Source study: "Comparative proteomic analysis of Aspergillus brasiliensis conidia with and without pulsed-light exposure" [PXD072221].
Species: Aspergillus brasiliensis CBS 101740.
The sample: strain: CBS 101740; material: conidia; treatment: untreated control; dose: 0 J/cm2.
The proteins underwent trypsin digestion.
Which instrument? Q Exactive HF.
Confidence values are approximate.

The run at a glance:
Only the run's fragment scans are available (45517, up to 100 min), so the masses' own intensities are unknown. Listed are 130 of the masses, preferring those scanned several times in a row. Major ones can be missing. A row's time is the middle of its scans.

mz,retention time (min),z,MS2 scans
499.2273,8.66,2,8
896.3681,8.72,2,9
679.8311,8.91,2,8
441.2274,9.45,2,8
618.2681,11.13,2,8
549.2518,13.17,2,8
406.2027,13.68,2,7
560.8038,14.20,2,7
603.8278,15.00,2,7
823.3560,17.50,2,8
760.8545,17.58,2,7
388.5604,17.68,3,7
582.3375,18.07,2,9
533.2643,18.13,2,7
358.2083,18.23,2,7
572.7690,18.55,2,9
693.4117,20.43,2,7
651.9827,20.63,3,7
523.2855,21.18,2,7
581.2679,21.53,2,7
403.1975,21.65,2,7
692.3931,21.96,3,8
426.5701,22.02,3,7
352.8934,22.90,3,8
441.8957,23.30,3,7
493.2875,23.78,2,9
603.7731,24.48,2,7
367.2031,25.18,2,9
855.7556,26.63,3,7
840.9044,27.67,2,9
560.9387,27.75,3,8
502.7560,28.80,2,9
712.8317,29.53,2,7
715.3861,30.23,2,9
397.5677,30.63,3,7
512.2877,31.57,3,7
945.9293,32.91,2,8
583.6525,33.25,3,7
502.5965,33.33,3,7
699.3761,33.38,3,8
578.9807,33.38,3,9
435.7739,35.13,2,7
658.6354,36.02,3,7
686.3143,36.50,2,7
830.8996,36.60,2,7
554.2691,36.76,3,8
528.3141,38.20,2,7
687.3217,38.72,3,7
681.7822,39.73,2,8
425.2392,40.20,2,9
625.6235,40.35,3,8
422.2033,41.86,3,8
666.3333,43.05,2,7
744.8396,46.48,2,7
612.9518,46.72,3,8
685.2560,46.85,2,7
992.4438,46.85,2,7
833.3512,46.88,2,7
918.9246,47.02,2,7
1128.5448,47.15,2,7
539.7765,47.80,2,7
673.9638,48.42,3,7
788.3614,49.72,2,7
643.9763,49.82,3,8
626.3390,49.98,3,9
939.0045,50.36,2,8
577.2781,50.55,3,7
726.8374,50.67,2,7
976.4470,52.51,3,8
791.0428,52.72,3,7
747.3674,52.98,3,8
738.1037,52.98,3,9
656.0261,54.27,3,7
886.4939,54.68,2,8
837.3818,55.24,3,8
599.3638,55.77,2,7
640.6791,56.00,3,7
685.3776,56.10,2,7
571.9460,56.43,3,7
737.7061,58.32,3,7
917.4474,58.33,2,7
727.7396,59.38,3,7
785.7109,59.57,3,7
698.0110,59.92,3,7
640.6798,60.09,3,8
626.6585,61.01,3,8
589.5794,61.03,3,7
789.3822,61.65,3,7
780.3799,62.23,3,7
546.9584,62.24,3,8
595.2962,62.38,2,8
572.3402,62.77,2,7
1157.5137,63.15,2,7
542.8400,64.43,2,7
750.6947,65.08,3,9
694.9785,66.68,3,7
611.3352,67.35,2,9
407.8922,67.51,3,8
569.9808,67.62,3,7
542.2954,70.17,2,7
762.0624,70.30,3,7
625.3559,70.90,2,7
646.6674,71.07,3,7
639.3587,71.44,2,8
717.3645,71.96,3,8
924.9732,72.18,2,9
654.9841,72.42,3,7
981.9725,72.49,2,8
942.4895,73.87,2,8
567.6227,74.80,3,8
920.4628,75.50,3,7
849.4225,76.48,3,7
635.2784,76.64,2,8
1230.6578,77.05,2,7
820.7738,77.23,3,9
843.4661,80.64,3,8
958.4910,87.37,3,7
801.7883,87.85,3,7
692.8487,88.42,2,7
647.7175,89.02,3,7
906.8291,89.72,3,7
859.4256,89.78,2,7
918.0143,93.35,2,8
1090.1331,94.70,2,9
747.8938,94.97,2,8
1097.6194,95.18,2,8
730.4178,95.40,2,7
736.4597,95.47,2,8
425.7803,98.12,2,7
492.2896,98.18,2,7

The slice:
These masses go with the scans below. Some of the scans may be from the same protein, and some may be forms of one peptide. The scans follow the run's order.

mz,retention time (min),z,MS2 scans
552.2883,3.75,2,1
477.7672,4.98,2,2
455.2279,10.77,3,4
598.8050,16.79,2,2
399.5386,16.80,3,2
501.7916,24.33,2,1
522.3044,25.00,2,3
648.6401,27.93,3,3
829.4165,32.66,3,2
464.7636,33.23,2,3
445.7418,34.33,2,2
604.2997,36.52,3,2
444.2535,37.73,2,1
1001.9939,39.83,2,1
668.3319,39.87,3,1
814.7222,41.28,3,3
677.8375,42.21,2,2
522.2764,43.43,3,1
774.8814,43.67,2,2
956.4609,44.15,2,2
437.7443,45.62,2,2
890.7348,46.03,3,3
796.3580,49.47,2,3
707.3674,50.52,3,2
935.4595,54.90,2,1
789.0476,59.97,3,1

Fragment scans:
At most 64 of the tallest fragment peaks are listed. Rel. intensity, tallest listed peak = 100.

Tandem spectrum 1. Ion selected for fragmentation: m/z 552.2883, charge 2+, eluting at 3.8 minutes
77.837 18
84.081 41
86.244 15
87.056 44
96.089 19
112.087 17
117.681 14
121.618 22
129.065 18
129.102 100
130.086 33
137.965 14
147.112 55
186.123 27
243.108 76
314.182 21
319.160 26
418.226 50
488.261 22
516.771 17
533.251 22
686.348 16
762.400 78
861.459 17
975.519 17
Proposed sequence: AGNVTKDVGDK [almost certain]
Protein: Uncharacterized protein (ASPBRDRAFT_191808, A0A1L9UV60)
Labelled peaks: 147.112 y1, 319.160 y3, 418.226 y4, 533.251 y5, 762.400 y7, 861.459 y8, 975.519 y9, 488.261 y9^2+, 516.771 y10^2+, 129.065 b2, 243.108 b3, 686.348 b7, 129.102 y1-H2O, 130.086 y1-NH3, 84.081 imm K-NH3, 87.056 imm N

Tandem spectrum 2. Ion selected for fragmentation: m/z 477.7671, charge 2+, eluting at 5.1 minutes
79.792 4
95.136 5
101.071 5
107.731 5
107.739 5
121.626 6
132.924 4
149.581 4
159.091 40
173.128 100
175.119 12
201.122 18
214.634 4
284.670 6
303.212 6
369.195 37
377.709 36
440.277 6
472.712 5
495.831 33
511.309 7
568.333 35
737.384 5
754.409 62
Proposed sequence: TVWGAHKR [almost certain]
Protein: Acetyl-coenzyme A synthetase (ASPBRDRAFT_43884, A0A1L9UH34)
Labelled peaks: 175.119 y1, 303.212 y2, 440.277 y3, 511.309 y4, 568.333 y5, 284.670 y5^2+, 754.409 y6, 377.709 y6^2+, 201.122 b2, 737.384 y6-NH3, 369.195 b3-H2O, 173.128 a2, 159.091 imm W

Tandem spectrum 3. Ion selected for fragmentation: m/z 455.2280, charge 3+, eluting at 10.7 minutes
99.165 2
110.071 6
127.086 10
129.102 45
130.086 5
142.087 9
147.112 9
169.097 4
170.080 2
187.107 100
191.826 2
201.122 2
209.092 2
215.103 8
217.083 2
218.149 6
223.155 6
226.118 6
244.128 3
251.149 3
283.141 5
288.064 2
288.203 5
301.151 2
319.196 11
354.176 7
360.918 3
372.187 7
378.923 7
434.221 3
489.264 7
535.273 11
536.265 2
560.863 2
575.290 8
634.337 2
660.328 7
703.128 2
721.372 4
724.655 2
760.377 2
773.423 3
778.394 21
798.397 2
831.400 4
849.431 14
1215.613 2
Proposed sequence: DVGDKAGSVTDTAK [almost certain]
Protein: Uncharacterized protein (ASPBRDRAFT_191808, A0A1L9UV60)
Labelled peaks: 147.112 y1, 218.149 y2, 319.196 y3, 434.221 y4, 535.273 y5, 634.337 y6, 721.372 y7, 778.394 y8, 849.431 y9, 489.264 y10^2+, 575.290 y12^2+, 215.103 b2, 129.102 y1-H2O, 130.086 y1-NH3, 201.122 y2-NH3, 760.377 y8-H2O, 187.107 a2, 244.128 a3, 217.083 internal TD, 301.151 internal GDK, 372.187 internal GDKA

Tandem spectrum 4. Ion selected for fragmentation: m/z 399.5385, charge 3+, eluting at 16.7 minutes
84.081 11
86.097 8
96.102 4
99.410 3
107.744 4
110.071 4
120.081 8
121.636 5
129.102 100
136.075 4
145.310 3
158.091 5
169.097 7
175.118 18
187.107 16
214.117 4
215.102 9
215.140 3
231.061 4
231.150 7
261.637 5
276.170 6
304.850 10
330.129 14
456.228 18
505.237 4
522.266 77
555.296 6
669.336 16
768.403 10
Proposed sequence: VDDVVNVSGHR [almost certain]
Protein: Acetyl-coenzyme A synthetase (ASPBRDRAFT_43884, A0A1L9UH34)
Labelled peaks: 175.118 y1, 456.228 y4, 555.296 y5, 669.336 y6, 768.403 y7, 215.102 b2, 330.129 b3, 158.091 y1-NH3, 187.107 a2, 110.071 imm H

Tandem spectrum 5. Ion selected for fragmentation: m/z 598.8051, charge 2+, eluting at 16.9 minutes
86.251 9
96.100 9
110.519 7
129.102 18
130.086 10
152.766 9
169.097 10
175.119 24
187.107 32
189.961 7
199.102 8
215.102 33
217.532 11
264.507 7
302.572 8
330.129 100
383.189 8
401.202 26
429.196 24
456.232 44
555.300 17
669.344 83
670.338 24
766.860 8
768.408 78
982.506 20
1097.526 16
Same neutral mass as scan 4, at another charge and at about the same time. Recurring here: that scan's b2, b3, y1, y4, y5, y6 and y7.
Proposed sequence: VDDVVNVSGHR [almost certain]
Protein: Acetyl-coenzyme A synthetase (ASPBRDRAFT_43884, A0A1L9UH34)
Labelled peaks: 175.119 y1, 456.232 y4, 555.300 y5, 669.344 y6, 768.408 y7, 982.506 y9, 1097.526 y10, 215.102 b2, 330.129 b3, 429.196 b4, 187.107 a2, 401.202 a4

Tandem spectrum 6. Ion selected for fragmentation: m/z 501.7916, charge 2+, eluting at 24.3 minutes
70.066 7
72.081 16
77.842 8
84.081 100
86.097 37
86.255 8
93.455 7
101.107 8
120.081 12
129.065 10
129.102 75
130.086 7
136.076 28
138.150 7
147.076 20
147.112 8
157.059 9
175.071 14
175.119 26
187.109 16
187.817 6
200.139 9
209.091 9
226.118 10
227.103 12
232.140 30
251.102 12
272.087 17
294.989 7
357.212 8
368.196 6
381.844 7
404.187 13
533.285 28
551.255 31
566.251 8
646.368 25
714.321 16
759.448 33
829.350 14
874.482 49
Proposed sequence: KDLIMQVR [almost certain]
Protein: Acetyl-coenzyme A synthetase (ASPBRDRAFT_43884, A0A1L9UH34)
Labelled peaks: 175.119 y1, 533.285 y4, 646.368 y5, 759.448 y6, 874.482 y7, 357.212 b3, 226.118 b2-H2O, 227.103 b2-NH3, 101.107 a1, 72.081 imm V, 84.081 imm K-NH3, 86.097 imm L/I

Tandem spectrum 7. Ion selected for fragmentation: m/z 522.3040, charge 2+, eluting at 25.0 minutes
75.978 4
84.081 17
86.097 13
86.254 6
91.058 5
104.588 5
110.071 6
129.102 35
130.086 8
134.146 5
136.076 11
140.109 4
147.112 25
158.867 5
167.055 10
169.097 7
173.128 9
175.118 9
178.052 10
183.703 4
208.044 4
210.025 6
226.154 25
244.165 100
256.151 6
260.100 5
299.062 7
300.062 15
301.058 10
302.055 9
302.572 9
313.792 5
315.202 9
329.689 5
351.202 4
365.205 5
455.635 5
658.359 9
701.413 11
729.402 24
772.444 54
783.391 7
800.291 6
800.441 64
Proposed sequence: RSIGPFAAPK [almost certain]
Protein: Acetyl-coenzyme A synthetase (ASPBRDRAFT_43884, A0A1L9UH34)
Labelled peaks: 147.112 y1, 244.165 y2, 315.202 y3, 256.151 b5^2+, 658.359 b6, 329.689 b6^2+, 729.402 b7, 365.205 b7^2+, 800.441 b8, 129.102 y1-H2O, 130.086 y1-NH3, 226.154 y2-H2O, 772.444 a8, 169.097 internal AP, 84.081 imm K-NH3, 86.097 imm L/I

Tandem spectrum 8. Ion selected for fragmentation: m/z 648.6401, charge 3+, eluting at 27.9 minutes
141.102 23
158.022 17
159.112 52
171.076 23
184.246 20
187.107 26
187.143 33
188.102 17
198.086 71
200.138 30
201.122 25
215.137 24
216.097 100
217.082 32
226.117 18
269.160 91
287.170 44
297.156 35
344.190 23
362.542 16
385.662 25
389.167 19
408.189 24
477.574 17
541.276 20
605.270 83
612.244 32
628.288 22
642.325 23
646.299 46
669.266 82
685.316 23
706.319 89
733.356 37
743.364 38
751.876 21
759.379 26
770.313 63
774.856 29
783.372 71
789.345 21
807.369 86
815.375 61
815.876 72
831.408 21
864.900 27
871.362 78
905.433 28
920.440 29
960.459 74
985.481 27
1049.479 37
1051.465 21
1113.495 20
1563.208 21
Proposed sequence: AGSVTDTAKEITTGGM(+15.99)NM(+15.99)K [almost certain]
Protein: Uncharacterized protein (ASPBRDRAFT_191808, A0A1L9UV60)
Labelled peaks: 408.189 y3, 612.244 y5, 669.266 y6, 770.313 y7, 385.662 y7^2+, 871.362 y8, 1113.495 y10, 815.375 y15^2+, 864.900 y16^2+, 216.097 b3, 831.408 b9, 960.459 b10, 344.190 y3-CH4SO, 605.270 y6-CH4SO, 706.319 y7-CH4SO, 807.369 y8-CH4SO, 920.440 y9-CH4SO, 783.372 y15-CH4SO^2+, 198.086 b3-H2O, 297.156 b4-H2O, 685.316 b8-H2O, 188.102 a3, 389.167 internal TDTA, 815.876 y15^2+ isotope

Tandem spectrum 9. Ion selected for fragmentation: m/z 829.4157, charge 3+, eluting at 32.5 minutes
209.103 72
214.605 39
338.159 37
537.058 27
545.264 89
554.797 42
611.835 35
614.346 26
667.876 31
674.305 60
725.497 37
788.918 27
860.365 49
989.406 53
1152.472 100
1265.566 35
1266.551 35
Proposed sequence: HAFKNPDKVAIIYEADEPSEGR [highly likely]
Protein: Acetyl-coenzyme A synthetase (ASPBRDRAFT_43884, A0A1L9UH34)
Labelled peaks: 545.264 y5, 674.305 y6, 860.365 y8, 989.406 y9, 1152.472 y10, 1265.566 y11, 209.103 b2, 554.797 b10^2+, 667.876 b12^2+, 338.159 b3-H2O

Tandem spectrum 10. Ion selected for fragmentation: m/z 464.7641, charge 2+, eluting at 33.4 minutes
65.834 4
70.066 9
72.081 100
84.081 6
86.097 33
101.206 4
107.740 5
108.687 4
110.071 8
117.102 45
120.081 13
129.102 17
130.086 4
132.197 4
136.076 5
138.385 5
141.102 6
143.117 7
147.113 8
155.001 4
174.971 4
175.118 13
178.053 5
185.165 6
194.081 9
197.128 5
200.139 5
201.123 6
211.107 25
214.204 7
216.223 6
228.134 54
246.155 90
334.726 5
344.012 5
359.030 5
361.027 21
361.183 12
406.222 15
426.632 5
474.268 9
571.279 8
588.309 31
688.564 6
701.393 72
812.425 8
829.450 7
Proposed sequence: VQLNLDAR [almost certain]
Protein: Uncharacterized protein (ASPBRDRAFT_191808, A0A1L9UV60)
Labelled peaks: 175.118 y1, 246.155 y2, 361.183 y3, 474.268 y4, 588.309 y5, 701.393 y6, 829.450 y7, 228.134 b2, 571.279 y5-NH3, 812.425 y7-NH3, 406.222 y7-H2O^2+, 211.107 b2-NH3, 200.139 a2, 72.081 imm V, 86.097 imm L/I

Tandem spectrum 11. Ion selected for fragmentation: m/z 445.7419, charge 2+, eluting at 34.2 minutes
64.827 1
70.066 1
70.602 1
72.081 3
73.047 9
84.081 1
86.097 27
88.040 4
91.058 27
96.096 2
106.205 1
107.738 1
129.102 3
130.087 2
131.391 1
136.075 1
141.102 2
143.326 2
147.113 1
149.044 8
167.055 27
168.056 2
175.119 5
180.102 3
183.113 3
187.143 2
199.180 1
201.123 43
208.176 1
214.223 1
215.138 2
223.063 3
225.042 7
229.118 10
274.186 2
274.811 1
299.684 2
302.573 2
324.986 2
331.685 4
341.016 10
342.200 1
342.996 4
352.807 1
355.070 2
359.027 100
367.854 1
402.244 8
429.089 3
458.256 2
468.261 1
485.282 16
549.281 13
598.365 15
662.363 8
Proposed sequence: DLIM(+15.99)QVR [almost certain]
Protein: Acetyl-coenzyme A synthetase (ASPBRDRAFT_43884, A0A1L9UH34)
Labelled peaks: 175.119 y1, 274.186 y2, 402.244 y3, 549.281 y4, 662.363 y5, 331.685 y5^2+, 229.118 b2, 342.200 b3, 485.282 y4-CH4SO, 598.365 y5-CH4SO, 299.684 y5-CH4SO^2+, 88.040 a1, 201.123 a2, 72.081 imm V, 86.097 imm L/I

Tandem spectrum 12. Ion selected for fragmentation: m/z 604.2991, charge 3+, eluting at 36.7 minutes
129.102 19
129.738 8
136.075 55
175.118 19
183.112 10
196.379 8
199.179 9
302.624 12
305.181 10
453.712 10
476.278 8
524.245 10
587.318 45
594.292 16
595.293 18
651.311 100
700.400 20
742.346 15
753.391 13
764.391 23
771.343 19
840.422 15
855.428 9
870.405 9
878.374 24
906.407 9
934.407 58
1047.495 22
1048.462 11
Proposed sequence: GVM(+15.99)HTTAGYLLGAAM(+15.99)TGK [highly likely]
Protein: Acetyl-coenzyme A synthetase (ASPBRDRAFT_43884, A0A1L9UH34)
Labelled peaks: 305.181 y3, 594.292 y6, 651.311 y7, 764.391 y8, 771.343 b8, 934.407 b9, 1047.495 b10, 524.245 b10^2+, 587.318 y7-CH4SO, 700.400 y8-CH4SO, 870.405 b9-CH4SO, 129.102 a2, 906.407 a9, 136.075 imm Y

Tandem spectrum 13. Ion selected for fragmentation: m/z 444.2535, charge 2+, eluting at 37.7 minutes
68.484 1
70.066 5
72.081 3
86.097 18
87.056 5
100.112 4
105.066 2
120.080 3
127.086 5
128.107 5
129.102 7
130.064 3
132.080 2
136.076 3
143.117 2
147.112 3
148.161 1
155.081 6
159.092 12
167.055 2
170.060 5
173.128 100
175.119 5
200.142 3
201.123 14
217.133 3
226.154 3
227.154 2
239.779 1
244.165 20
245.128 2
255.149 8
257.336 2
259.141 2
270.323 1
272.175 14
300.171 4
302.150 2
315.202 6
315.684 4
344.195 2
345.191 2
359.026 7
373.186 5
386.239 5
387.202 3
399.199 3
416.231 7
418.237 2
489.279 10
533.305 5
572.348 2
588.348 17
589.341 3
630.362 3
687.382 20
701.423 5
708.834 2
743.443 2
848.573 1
Compared with scan 7, the neutral mass is about 156.10 Da lighter. Shared peaks include scan 7's y1, y2 and y3.
Proposed sequence: SIGPFAAPK [almost certain]
Protein: Acetyl-coenzyme A synthetase (ASPBRDRAFT_43884, A0A1L9UH34)
Labelled peaks: 147.112 y1, 244.165 y2, 315.202 y3, 386.239 y4, 533.305 y5, 630.362 y6, 315.684 y6^2+, 687.382 y7, 344.195 y7^2+, 201.123 b2, 129.102 y1-H2O, 226.154 y2-H2O, 173.128 a2, 127.086 internal GP-CO, 155.081 internal GP, 217.133 internal PF-CO, 245.128 internal PF, 302.150 internal GPF, 373.186 internal GPFA, 387.202 internal PFAA, 70.066 imm P, 86.097 imm L/I, 120.080 imm F

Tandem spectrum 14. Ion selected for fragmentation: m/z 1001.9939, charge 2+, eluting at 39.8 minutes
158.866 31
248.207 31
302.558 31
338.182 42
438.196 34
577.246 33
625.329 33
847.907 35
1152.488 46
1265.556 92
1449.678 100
Proposed sequence: NPDKVAIIYEADEPSEGR [about even]
Protein: Acetyl-coenzyme A synthetase (ASPBRDRAFT_43884, A0A1L9UH34), if the peptide is right
Labelled peaks: 1152.488 y10, 1265.556 y11, 1449.678 y13, 625.329 b6, 438.196 b4-NH3

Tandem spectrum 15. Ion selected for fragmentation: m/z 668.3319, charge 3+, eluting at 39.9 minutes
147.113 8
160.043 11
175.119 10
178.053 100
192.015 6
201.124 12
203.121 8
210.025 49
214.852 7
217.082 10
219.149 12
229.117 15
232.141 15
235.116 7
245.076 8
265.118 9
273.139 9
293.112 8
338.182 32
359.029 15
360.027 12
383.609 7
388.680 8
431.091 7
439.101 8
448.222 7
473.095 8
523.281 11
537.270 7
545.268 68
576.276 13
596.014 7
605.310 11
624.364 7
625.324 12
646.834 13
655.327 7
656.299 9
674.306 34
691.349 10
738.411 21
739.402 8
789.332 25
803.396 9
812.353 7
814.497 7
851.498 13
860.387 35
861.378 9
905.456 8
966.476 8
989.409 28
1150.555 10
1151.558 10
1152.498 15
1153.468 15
Against scan 9, the neutral mass is about 483.25 Da lighter. The peaks in common include scan 9's y5, y6, y9 and y10.
Proposed sequence: NPDKVAIIYEADEPSEGR [almost certain]
Protein: Acetyl-coenzyme A synthetase (ASPBRDRAFT_43884, A0A1L9UH34)
Labelled peaks: 175.119 y1, 232.141 y2, 448.222 y4, 545.268 y5, 273.139 y5^2+, 674.306 y6, 789.332 y7, 860.387 y8, 989.409 y9, 1152.498 y10, 625.324 b6, 738.411 b7, 851.498 b8, 656.299 y6-H2O, 537.270 b5-NH3

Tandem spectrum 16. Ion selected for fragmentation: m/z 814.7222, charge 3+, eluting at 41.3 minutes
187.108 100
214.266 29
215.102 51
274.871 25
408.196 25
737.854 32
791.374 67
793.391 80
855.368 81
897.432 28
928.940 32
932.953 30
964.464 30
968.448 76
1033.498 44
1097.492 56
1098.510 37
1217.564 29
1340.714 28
Proposed sequence: DVGDKAGSVTDTAKEITTGGMNM(+15.99)K [more likely than not]; else DVGDKAGSVTDTAKEITTGGM(+15.99)NMK [less likely]
Protein: Uncharacterized protein (ASPBRDRAFT_191808, A0A1L9UV60)
Labelled peaks (best match): 408.196 y3, 855.368 y8, 968.448 y9, 1097.492 y10, 928.940 y18^2+, 964.464 y19^2+, 215.102 b2, 1217.564 b13, 737.854 b15^2+, 791.374 y8-CH4SO, 1033.498 y10-CH4SO, 187.108 a2, 793.391 precursor-CH4SO^3+

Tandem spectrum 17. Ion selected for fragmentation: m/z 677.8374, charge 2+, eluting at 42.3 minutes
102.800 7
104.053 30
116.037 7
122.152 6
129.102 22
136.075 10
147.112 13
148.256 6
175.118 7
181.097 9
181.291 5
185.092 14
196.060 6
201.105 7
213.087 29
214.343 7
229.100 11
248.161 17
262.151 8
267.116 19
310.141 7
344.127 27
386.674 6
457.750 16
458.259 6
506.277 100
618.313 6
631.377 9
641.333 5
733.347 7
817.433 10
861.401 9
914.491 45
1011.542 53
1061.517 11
Proposed sequence: MPDPPGEVGNLTK [almost certain]
Protein: Uncharacterized protein (ASPBRDRAFT_191808, A0A1L9UV60)
Labelled peaks: 147.112 y1, 248.161 y2, 631.377 y6, 817.433 y8, 914.491 y9, 457.750 y9^2+, 1011.542 y10, 506.277 y10^2+, 229.100 b2, 344.127 b3, 129.102 y1-H2O, 458.259 y4-NH3, 201.105 a2, 185.092 internal PD-CO, 213.087 internal PD, 310.141 internal PDP, 104.053 imm M

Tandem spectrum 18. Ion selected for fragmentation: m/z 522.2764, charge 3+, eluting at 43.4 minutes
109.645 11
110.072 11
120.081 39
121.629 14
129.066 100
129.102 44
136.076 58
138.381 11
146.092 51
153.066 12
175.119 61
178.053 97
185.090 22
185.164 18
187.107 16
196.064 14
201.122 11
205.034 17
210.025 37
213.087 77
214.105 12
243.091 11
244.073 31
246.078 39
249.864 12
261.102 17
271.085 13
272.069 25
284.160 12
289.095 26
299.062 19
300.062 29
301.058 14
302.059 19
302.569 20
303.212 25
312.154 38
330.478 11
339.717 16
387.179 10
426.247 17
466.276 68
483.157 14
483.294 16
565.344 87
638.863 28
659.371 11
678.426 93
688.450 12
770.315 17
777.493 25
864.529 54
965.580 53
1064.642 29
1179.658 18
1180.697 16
Proposed sequence: QC(+57.02)PDVTSVLVYKR [almost certain]
Protein: Acetyl-coenzyme A synthetase (ASPBRDRAFT_43884, A0A1L9UH34)
Labelled peaks: 175.119 y1, 303.212 y2, 466.276 y3, 565.344 y4, 678.426 y5, 339.717 y5^2+, 777.493 y6, 864.529 y7, 965.580 y8, 483.294 y8^2+, 1064.642 y9, 1179.658 y10, 638.863 y11^2+, 426.247 y11^3+, 289.095 b2, 271.085 b2-H2O, 272.069 b2-NH3, 770.315 b7-H2O, 261.102 a2, 185.090 internal PD-CO, 187.107 internal SV, 201.122 internal VT, 213.087 internal PD, 312.154 internal PDV, 136.076 imm Y

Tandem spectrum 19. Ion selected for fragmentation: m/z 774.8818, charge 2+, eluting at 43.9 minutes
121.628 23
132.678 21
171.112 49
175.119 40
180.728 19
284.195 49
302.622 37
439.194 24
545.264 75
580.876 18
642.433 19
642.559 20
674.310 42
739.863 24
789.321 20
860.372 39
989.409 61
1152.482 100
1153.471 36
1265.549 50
Relative to scan 15, the neutral mass is about 454.22 Da lighter. Shared peaks include that scan's y1, y5, y6, y8, y9 and y10.
Proposed sequence: VAIIYEADEPSEGR [almost certain]
Protein: Acetyl-coenzyme A synthetase (ASPBRDRAFT_43884, A0A1L9UH34)
Labelled peaks: 175.119 y1, 545.264 y5, 674.310 y6, 860.372 y8, 989.409 y9, 1152.482 y10, 1265.549 y11, 171.112 b2, 284.195 b3

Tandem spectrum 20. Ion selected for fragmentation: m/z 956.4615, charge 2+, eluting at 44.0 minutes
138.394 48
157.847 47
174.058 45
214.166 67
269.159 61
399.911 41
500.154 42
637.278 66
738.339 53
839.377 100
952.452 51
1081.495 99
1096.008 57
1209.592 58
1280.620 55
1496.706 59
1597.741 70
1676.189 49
Relative to scan 8, the neutral mass is about 31.99 Da lighter. Moved by the same mass: that scan's y6 to 637.278, y7 to 738.339, y8 to 839.377, y10 to 1081.495.
Proposed sequence: AGSVTDTAKEITTGGMNMK [almost certain]
Protein: Uncharacterized protein (ASPBRDRAFT_191808, A0A1L9UV60)
Labelled peaks: 637.278 y6, 738.339 y7, 839.377 y8, 952.452 y9, 1081.495 y10, 1209.592 y11, 1280.620 y12, 1496.706 y14, 1597.741 y15

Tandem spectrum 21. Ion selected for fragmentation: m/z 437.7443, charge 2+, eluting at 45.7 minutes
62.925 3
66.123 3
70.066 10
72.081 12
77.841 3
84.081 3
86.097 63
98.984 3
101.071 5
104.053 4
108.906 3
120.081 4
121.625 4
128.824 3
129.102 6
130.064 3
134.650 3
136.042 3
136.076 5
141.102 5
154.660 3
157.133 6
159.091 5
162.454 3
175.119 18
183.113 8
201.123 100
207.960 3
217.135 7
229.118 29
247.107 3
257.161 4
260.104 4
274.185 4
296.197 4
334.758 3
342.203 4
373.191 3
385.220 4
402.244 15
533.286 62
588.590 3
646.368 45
Compared with scan 11, this peptide measures about 16.00 Da lighter. The peaks in common include that scan's b2, b3, y1, y2 and y3. Moved by the same mass: scan 11's y4 to 533.286, y5 to 646.368.
Proposed sequence: DLIMQVR [almost certain]
Protein: Acetyl-coenzyme A synthetase (ASPBRDRAFT_43884, A0A1L9UH34)
Labelled peaks: 175.119 y1, 274.185 y2, 402.244 y3, 533.286 y4, 646.368 y5, 229.118 b2, 342.203 b3, 257.161 y2-NH3, 385.220 y3-NH3, 201.123 a2, 260.104 internal MQ, 373.191 internal IMQ, 72.081 imm V, 86.097 imm L/I, 101.071 imm Q, 104.053 imm M

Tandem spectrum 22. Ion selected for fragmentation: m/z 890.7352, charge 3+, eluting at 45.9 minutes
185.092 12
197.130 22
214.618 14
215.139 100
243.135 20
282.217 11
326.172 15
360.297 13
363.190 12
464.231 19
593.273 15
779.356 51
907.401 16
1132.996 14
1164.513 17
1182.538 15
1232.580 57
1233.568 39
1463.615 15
Proposed sequence: EITTGGM(+15.99)NM(+15.99)KIDDPDLQWETSEK [highly likely]
Protein: Uncharacterized protein (ASPBRDRAFT_191808, A0A1L9UV60)
Labelled peaks: 363.190 y3, 464.231 y4, 593.273 y5, 779.356 y6, 907.401 y7, 1232.580 y10, 243.135 b2, 326.172 b3-H2O, 215.139 a2

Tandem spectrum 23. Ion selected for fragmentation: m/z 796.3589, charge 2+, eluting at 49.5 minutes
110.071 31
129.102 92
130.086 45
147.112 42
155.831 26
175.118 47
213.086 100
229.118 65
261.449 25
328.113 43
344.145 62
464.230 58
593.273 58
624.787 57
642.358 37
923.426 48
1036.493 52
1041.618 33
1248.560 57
Proposed sequence: IDDPDLQW(+15.99)ETSEK [more likely than not]
Protein: Uncharacterized protein (ASPBRDRAFT_191808, A0A1L9UV60), if the peptide is right
Labelled peaks: 147.112 y1, 464.230 y4, 593.273 y5, 1036.493 y8, 1248.560 y10, 624.787 y10^2+, 229.118 b2, 344.145 b3, 129.102 y1-H2O, 130.086 y1-NH3, 213.086 internal DP, 328.113 internal DDP

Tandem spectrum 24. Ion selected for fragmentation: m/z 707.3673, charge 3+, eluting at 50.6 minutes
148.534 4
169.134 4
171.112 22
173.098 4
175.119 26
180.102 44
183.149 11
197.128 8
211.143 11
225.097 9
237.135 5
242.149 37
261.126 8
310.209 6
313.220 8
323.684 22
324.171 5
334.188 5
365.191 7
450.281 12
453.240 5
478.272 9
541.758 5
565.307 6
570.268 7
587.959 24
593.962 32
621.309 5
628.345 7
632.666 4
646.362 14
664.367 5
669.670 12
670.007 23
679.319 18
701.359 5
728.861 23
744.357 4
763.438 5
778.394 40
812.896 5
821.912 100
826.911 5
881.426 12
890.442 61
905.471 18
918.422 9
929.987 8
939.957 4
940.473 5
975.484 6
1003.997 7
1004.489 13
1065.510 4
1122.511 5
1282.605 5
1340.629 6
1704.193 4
Proposed sequence: IGAVHSVVFAGFSSDSLRDR [almost certain]
Protein: Acetyl-coenzyme A synthetase (ASPBRDRAFT_43884, A0A1L9UH34)
Labelled peaks: 175.119 y1, 646.362 y5, 323.684 y5^2+, 541.758 y9^2+, 570.268 y10^2+, 679.319 y12^2+, 728.861 y13^2+, 778.394 y14^2+, 821.912 y15^2+, 890.442 y16^2+, 975.484 y18^2+, 1003.997 y19^2+, 669.670 y19^3+, 171.112 b2, 242.149 b3, 478.272 b5, 565.307 b6, 664.367 b7, 763.438 b8, 628.345 y5-H2O, 744.357 y6-NH3, 918.422 y8-NH3, 1065.510 y9-NH3, 1122.511 y10-NH3, 1340.629 y12-NH3, 812.896 y15-H2O^2+, 881.426 y16-H2O^2+, 450.281 a5, 701.359 precursor-H2O^3+, 225.097 internal HS, 237.135 internal VH, 365.191 internal GAVH, 670.007 y19^3+ isotope

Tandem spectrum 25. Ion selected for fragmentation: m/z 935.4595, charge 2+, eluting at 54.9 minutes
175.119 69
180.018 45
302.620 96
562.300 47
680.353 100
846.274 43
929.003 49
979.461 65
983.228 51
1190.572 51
Proposed sequence: LYEESIRSPDTFWAR [about even]
Protein: Acetyl-coenzyme A synthetase (ASPBRDRAFT_43884, A0A1L9UH34), if the peptide is right
Labelled peaks: 175.119 y1, 680.353 y5, 979.461 y8, 1190.572 b10

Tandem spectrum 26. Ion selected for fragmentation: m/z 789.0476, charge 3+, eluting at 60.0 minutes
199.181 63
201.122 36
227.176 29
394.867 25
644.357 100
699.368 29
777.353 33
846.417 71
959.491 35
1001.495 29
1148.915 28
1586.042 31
Proposed sequence: ILSGEEDSLGDTSTLSDPSVVDK isolated at M+1 [about even]
Protein: Acetyl-coenzyme A synthetase (ASPBRDRAFT_43884, A0A1L9UH34), if the peptide is right
Labelled peaks: 644.357 y6, 846.417 y8, 959.491 y9, 227.176 b2, 1001.495 b10, 199.181 a2, 201.122 internal LS

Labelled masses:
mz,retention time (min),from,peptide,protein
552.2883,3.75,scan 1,AGNVTKDVGDK,Uncharacterized protein (A0A1L9UV60)
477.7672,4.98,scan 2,TVWGAHKR,Acetyl-coenzyme A synthetase (A0A1L9UH34)
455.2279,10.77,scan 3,DVGDKAGSVTDTAK,Uncharacterized protein (A0A1L9UV60)
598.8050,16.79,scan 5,VDDVVNVSGHR,Acetyl-coenzyme A synthetase (A0A1L9UH34)
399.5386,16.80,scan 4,VDDVVNVSGHR,Acetyl-coenzyme A synthetase (A0A1L9UH34)
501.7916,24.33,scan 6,KDLIMQVR,Acetyl-coenzyme A synthetase (A0A1L9UH34)
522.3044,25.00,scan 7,RSIGPFAAPK,Acetyl-coenzyme A synthetase (A0A1L9UH34)
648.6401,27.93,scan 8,AGSVTDTAKEITTGGM(+15.99)NM(+15.99)K,Uncharacterized protein (A0A1L9UV60)
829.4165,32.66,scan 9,HAFKNPDKVAIIYEADEPSEGR,Acetyl-coenzyme A synthetase (A0A1L9UH34)
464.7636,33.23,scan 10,VQLNLDAR,Uncharacterized protein (A0A1L9UV60)
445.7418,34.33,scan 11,DLIM(+15.99)QVR,Acetyl-coenzyme A synthetase (A0A1L9UH34)
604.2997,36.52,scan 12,GVM(+15.99)HTTAGYLLGAAM(+15.99)TGK,Acetyl-coenzyme A synthetase (A0A1L9UH34)
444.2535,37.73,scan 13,SIGPFAAPK,Acetyl-coenzyme A synthetase (A0A1L9UH34)
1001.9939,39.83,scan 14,NPDKVAIIYEADEPSEGR (uncertain),"Acetyl-coenzyme A synthetase (A0A1L9UH34), if the peptide is right"
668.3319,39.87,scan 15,NPDKVAIIYEADEPSEGR,Acetyl-coenzyme A synthetase (A0A1L9UH34)
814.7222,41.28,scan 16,DVGDKAGSVTDTAKEITTGGMNM(+15.99)K (site uncertain),Uncharacterized protein (A0A1L9UV60)
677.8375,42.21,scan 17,MPDPPGEVGNLTK,Uncharacterized protein (A0A1L9UV60)
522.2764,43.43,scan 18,QC(+57.02)PDVTSVLVYKR,Acetyl-coenzyme A synthetase (A0A1L9UH34)
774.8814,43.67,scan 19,VAIIYEADEPSEGR,Acetyl-coenzyme A synthetase (A0A1L9UH34)
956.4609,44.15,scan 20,AGSVTDTAKEITTGGMNMK,Uncharacterized protein (A0A1L9UV60)
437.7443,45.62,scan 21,DLIMQVR,Acetyl-coenzyme A synthetase (A0A1L9UH34)
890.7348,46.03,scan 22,EITTGGM(+15.99)NM(+15.99)KIDDPDLQWETSEK,Uncharacterized protein (A0A1L9UV60)
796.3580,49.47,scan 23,IDDPDLQW(+15.99)ETSEK (uncertain),"Uncharacterized protein (A0A1L9UV60), if the peptide is right"
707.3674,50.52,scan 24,IGAVHSVVFAGFSSDSLRDR,Acetyl-coenzyme A synthetase (A0A1L9UH34)
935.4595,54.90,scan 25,LYEESIRSPDTFWAR (uncertain),"Acetyl-coenzyme A synthetase (A0A1L9UH34), if the peptide is right"
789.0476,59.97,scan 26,ILSGEEDSLGDTSTLSDPSVVDK isolated at M+1 (uncertain),"Acetyl-coenzyme A synthetase (A0A1L9UH34), if the peptide is right"

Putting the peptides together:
- Scans 1, 3, 8, 10, 16, 17, 20 and 22: 7 peptides of Uncharacterized protein (ASPBRDRAFT_191808, A0A1L9UV60). These scans cover residues 99-111, 117-159 and 175-182 of its 192 residues. Scan 23 may belong here too.
- Scans 2, 4, 5, 6, 7, 9, 11, 12, 13, 15, 18, 19, 21 and 24: 12 peptides of Acetyl-coenzyme A synthetase (ASPBRDRAFT_43884, A0A1L9UH34). These scans cover residues 105-126, 175-194, 228-240, 291-308, 495-502, 535-545 and 596-613 of its 670 residues. Scans 14, 25 and 26 may belong here too.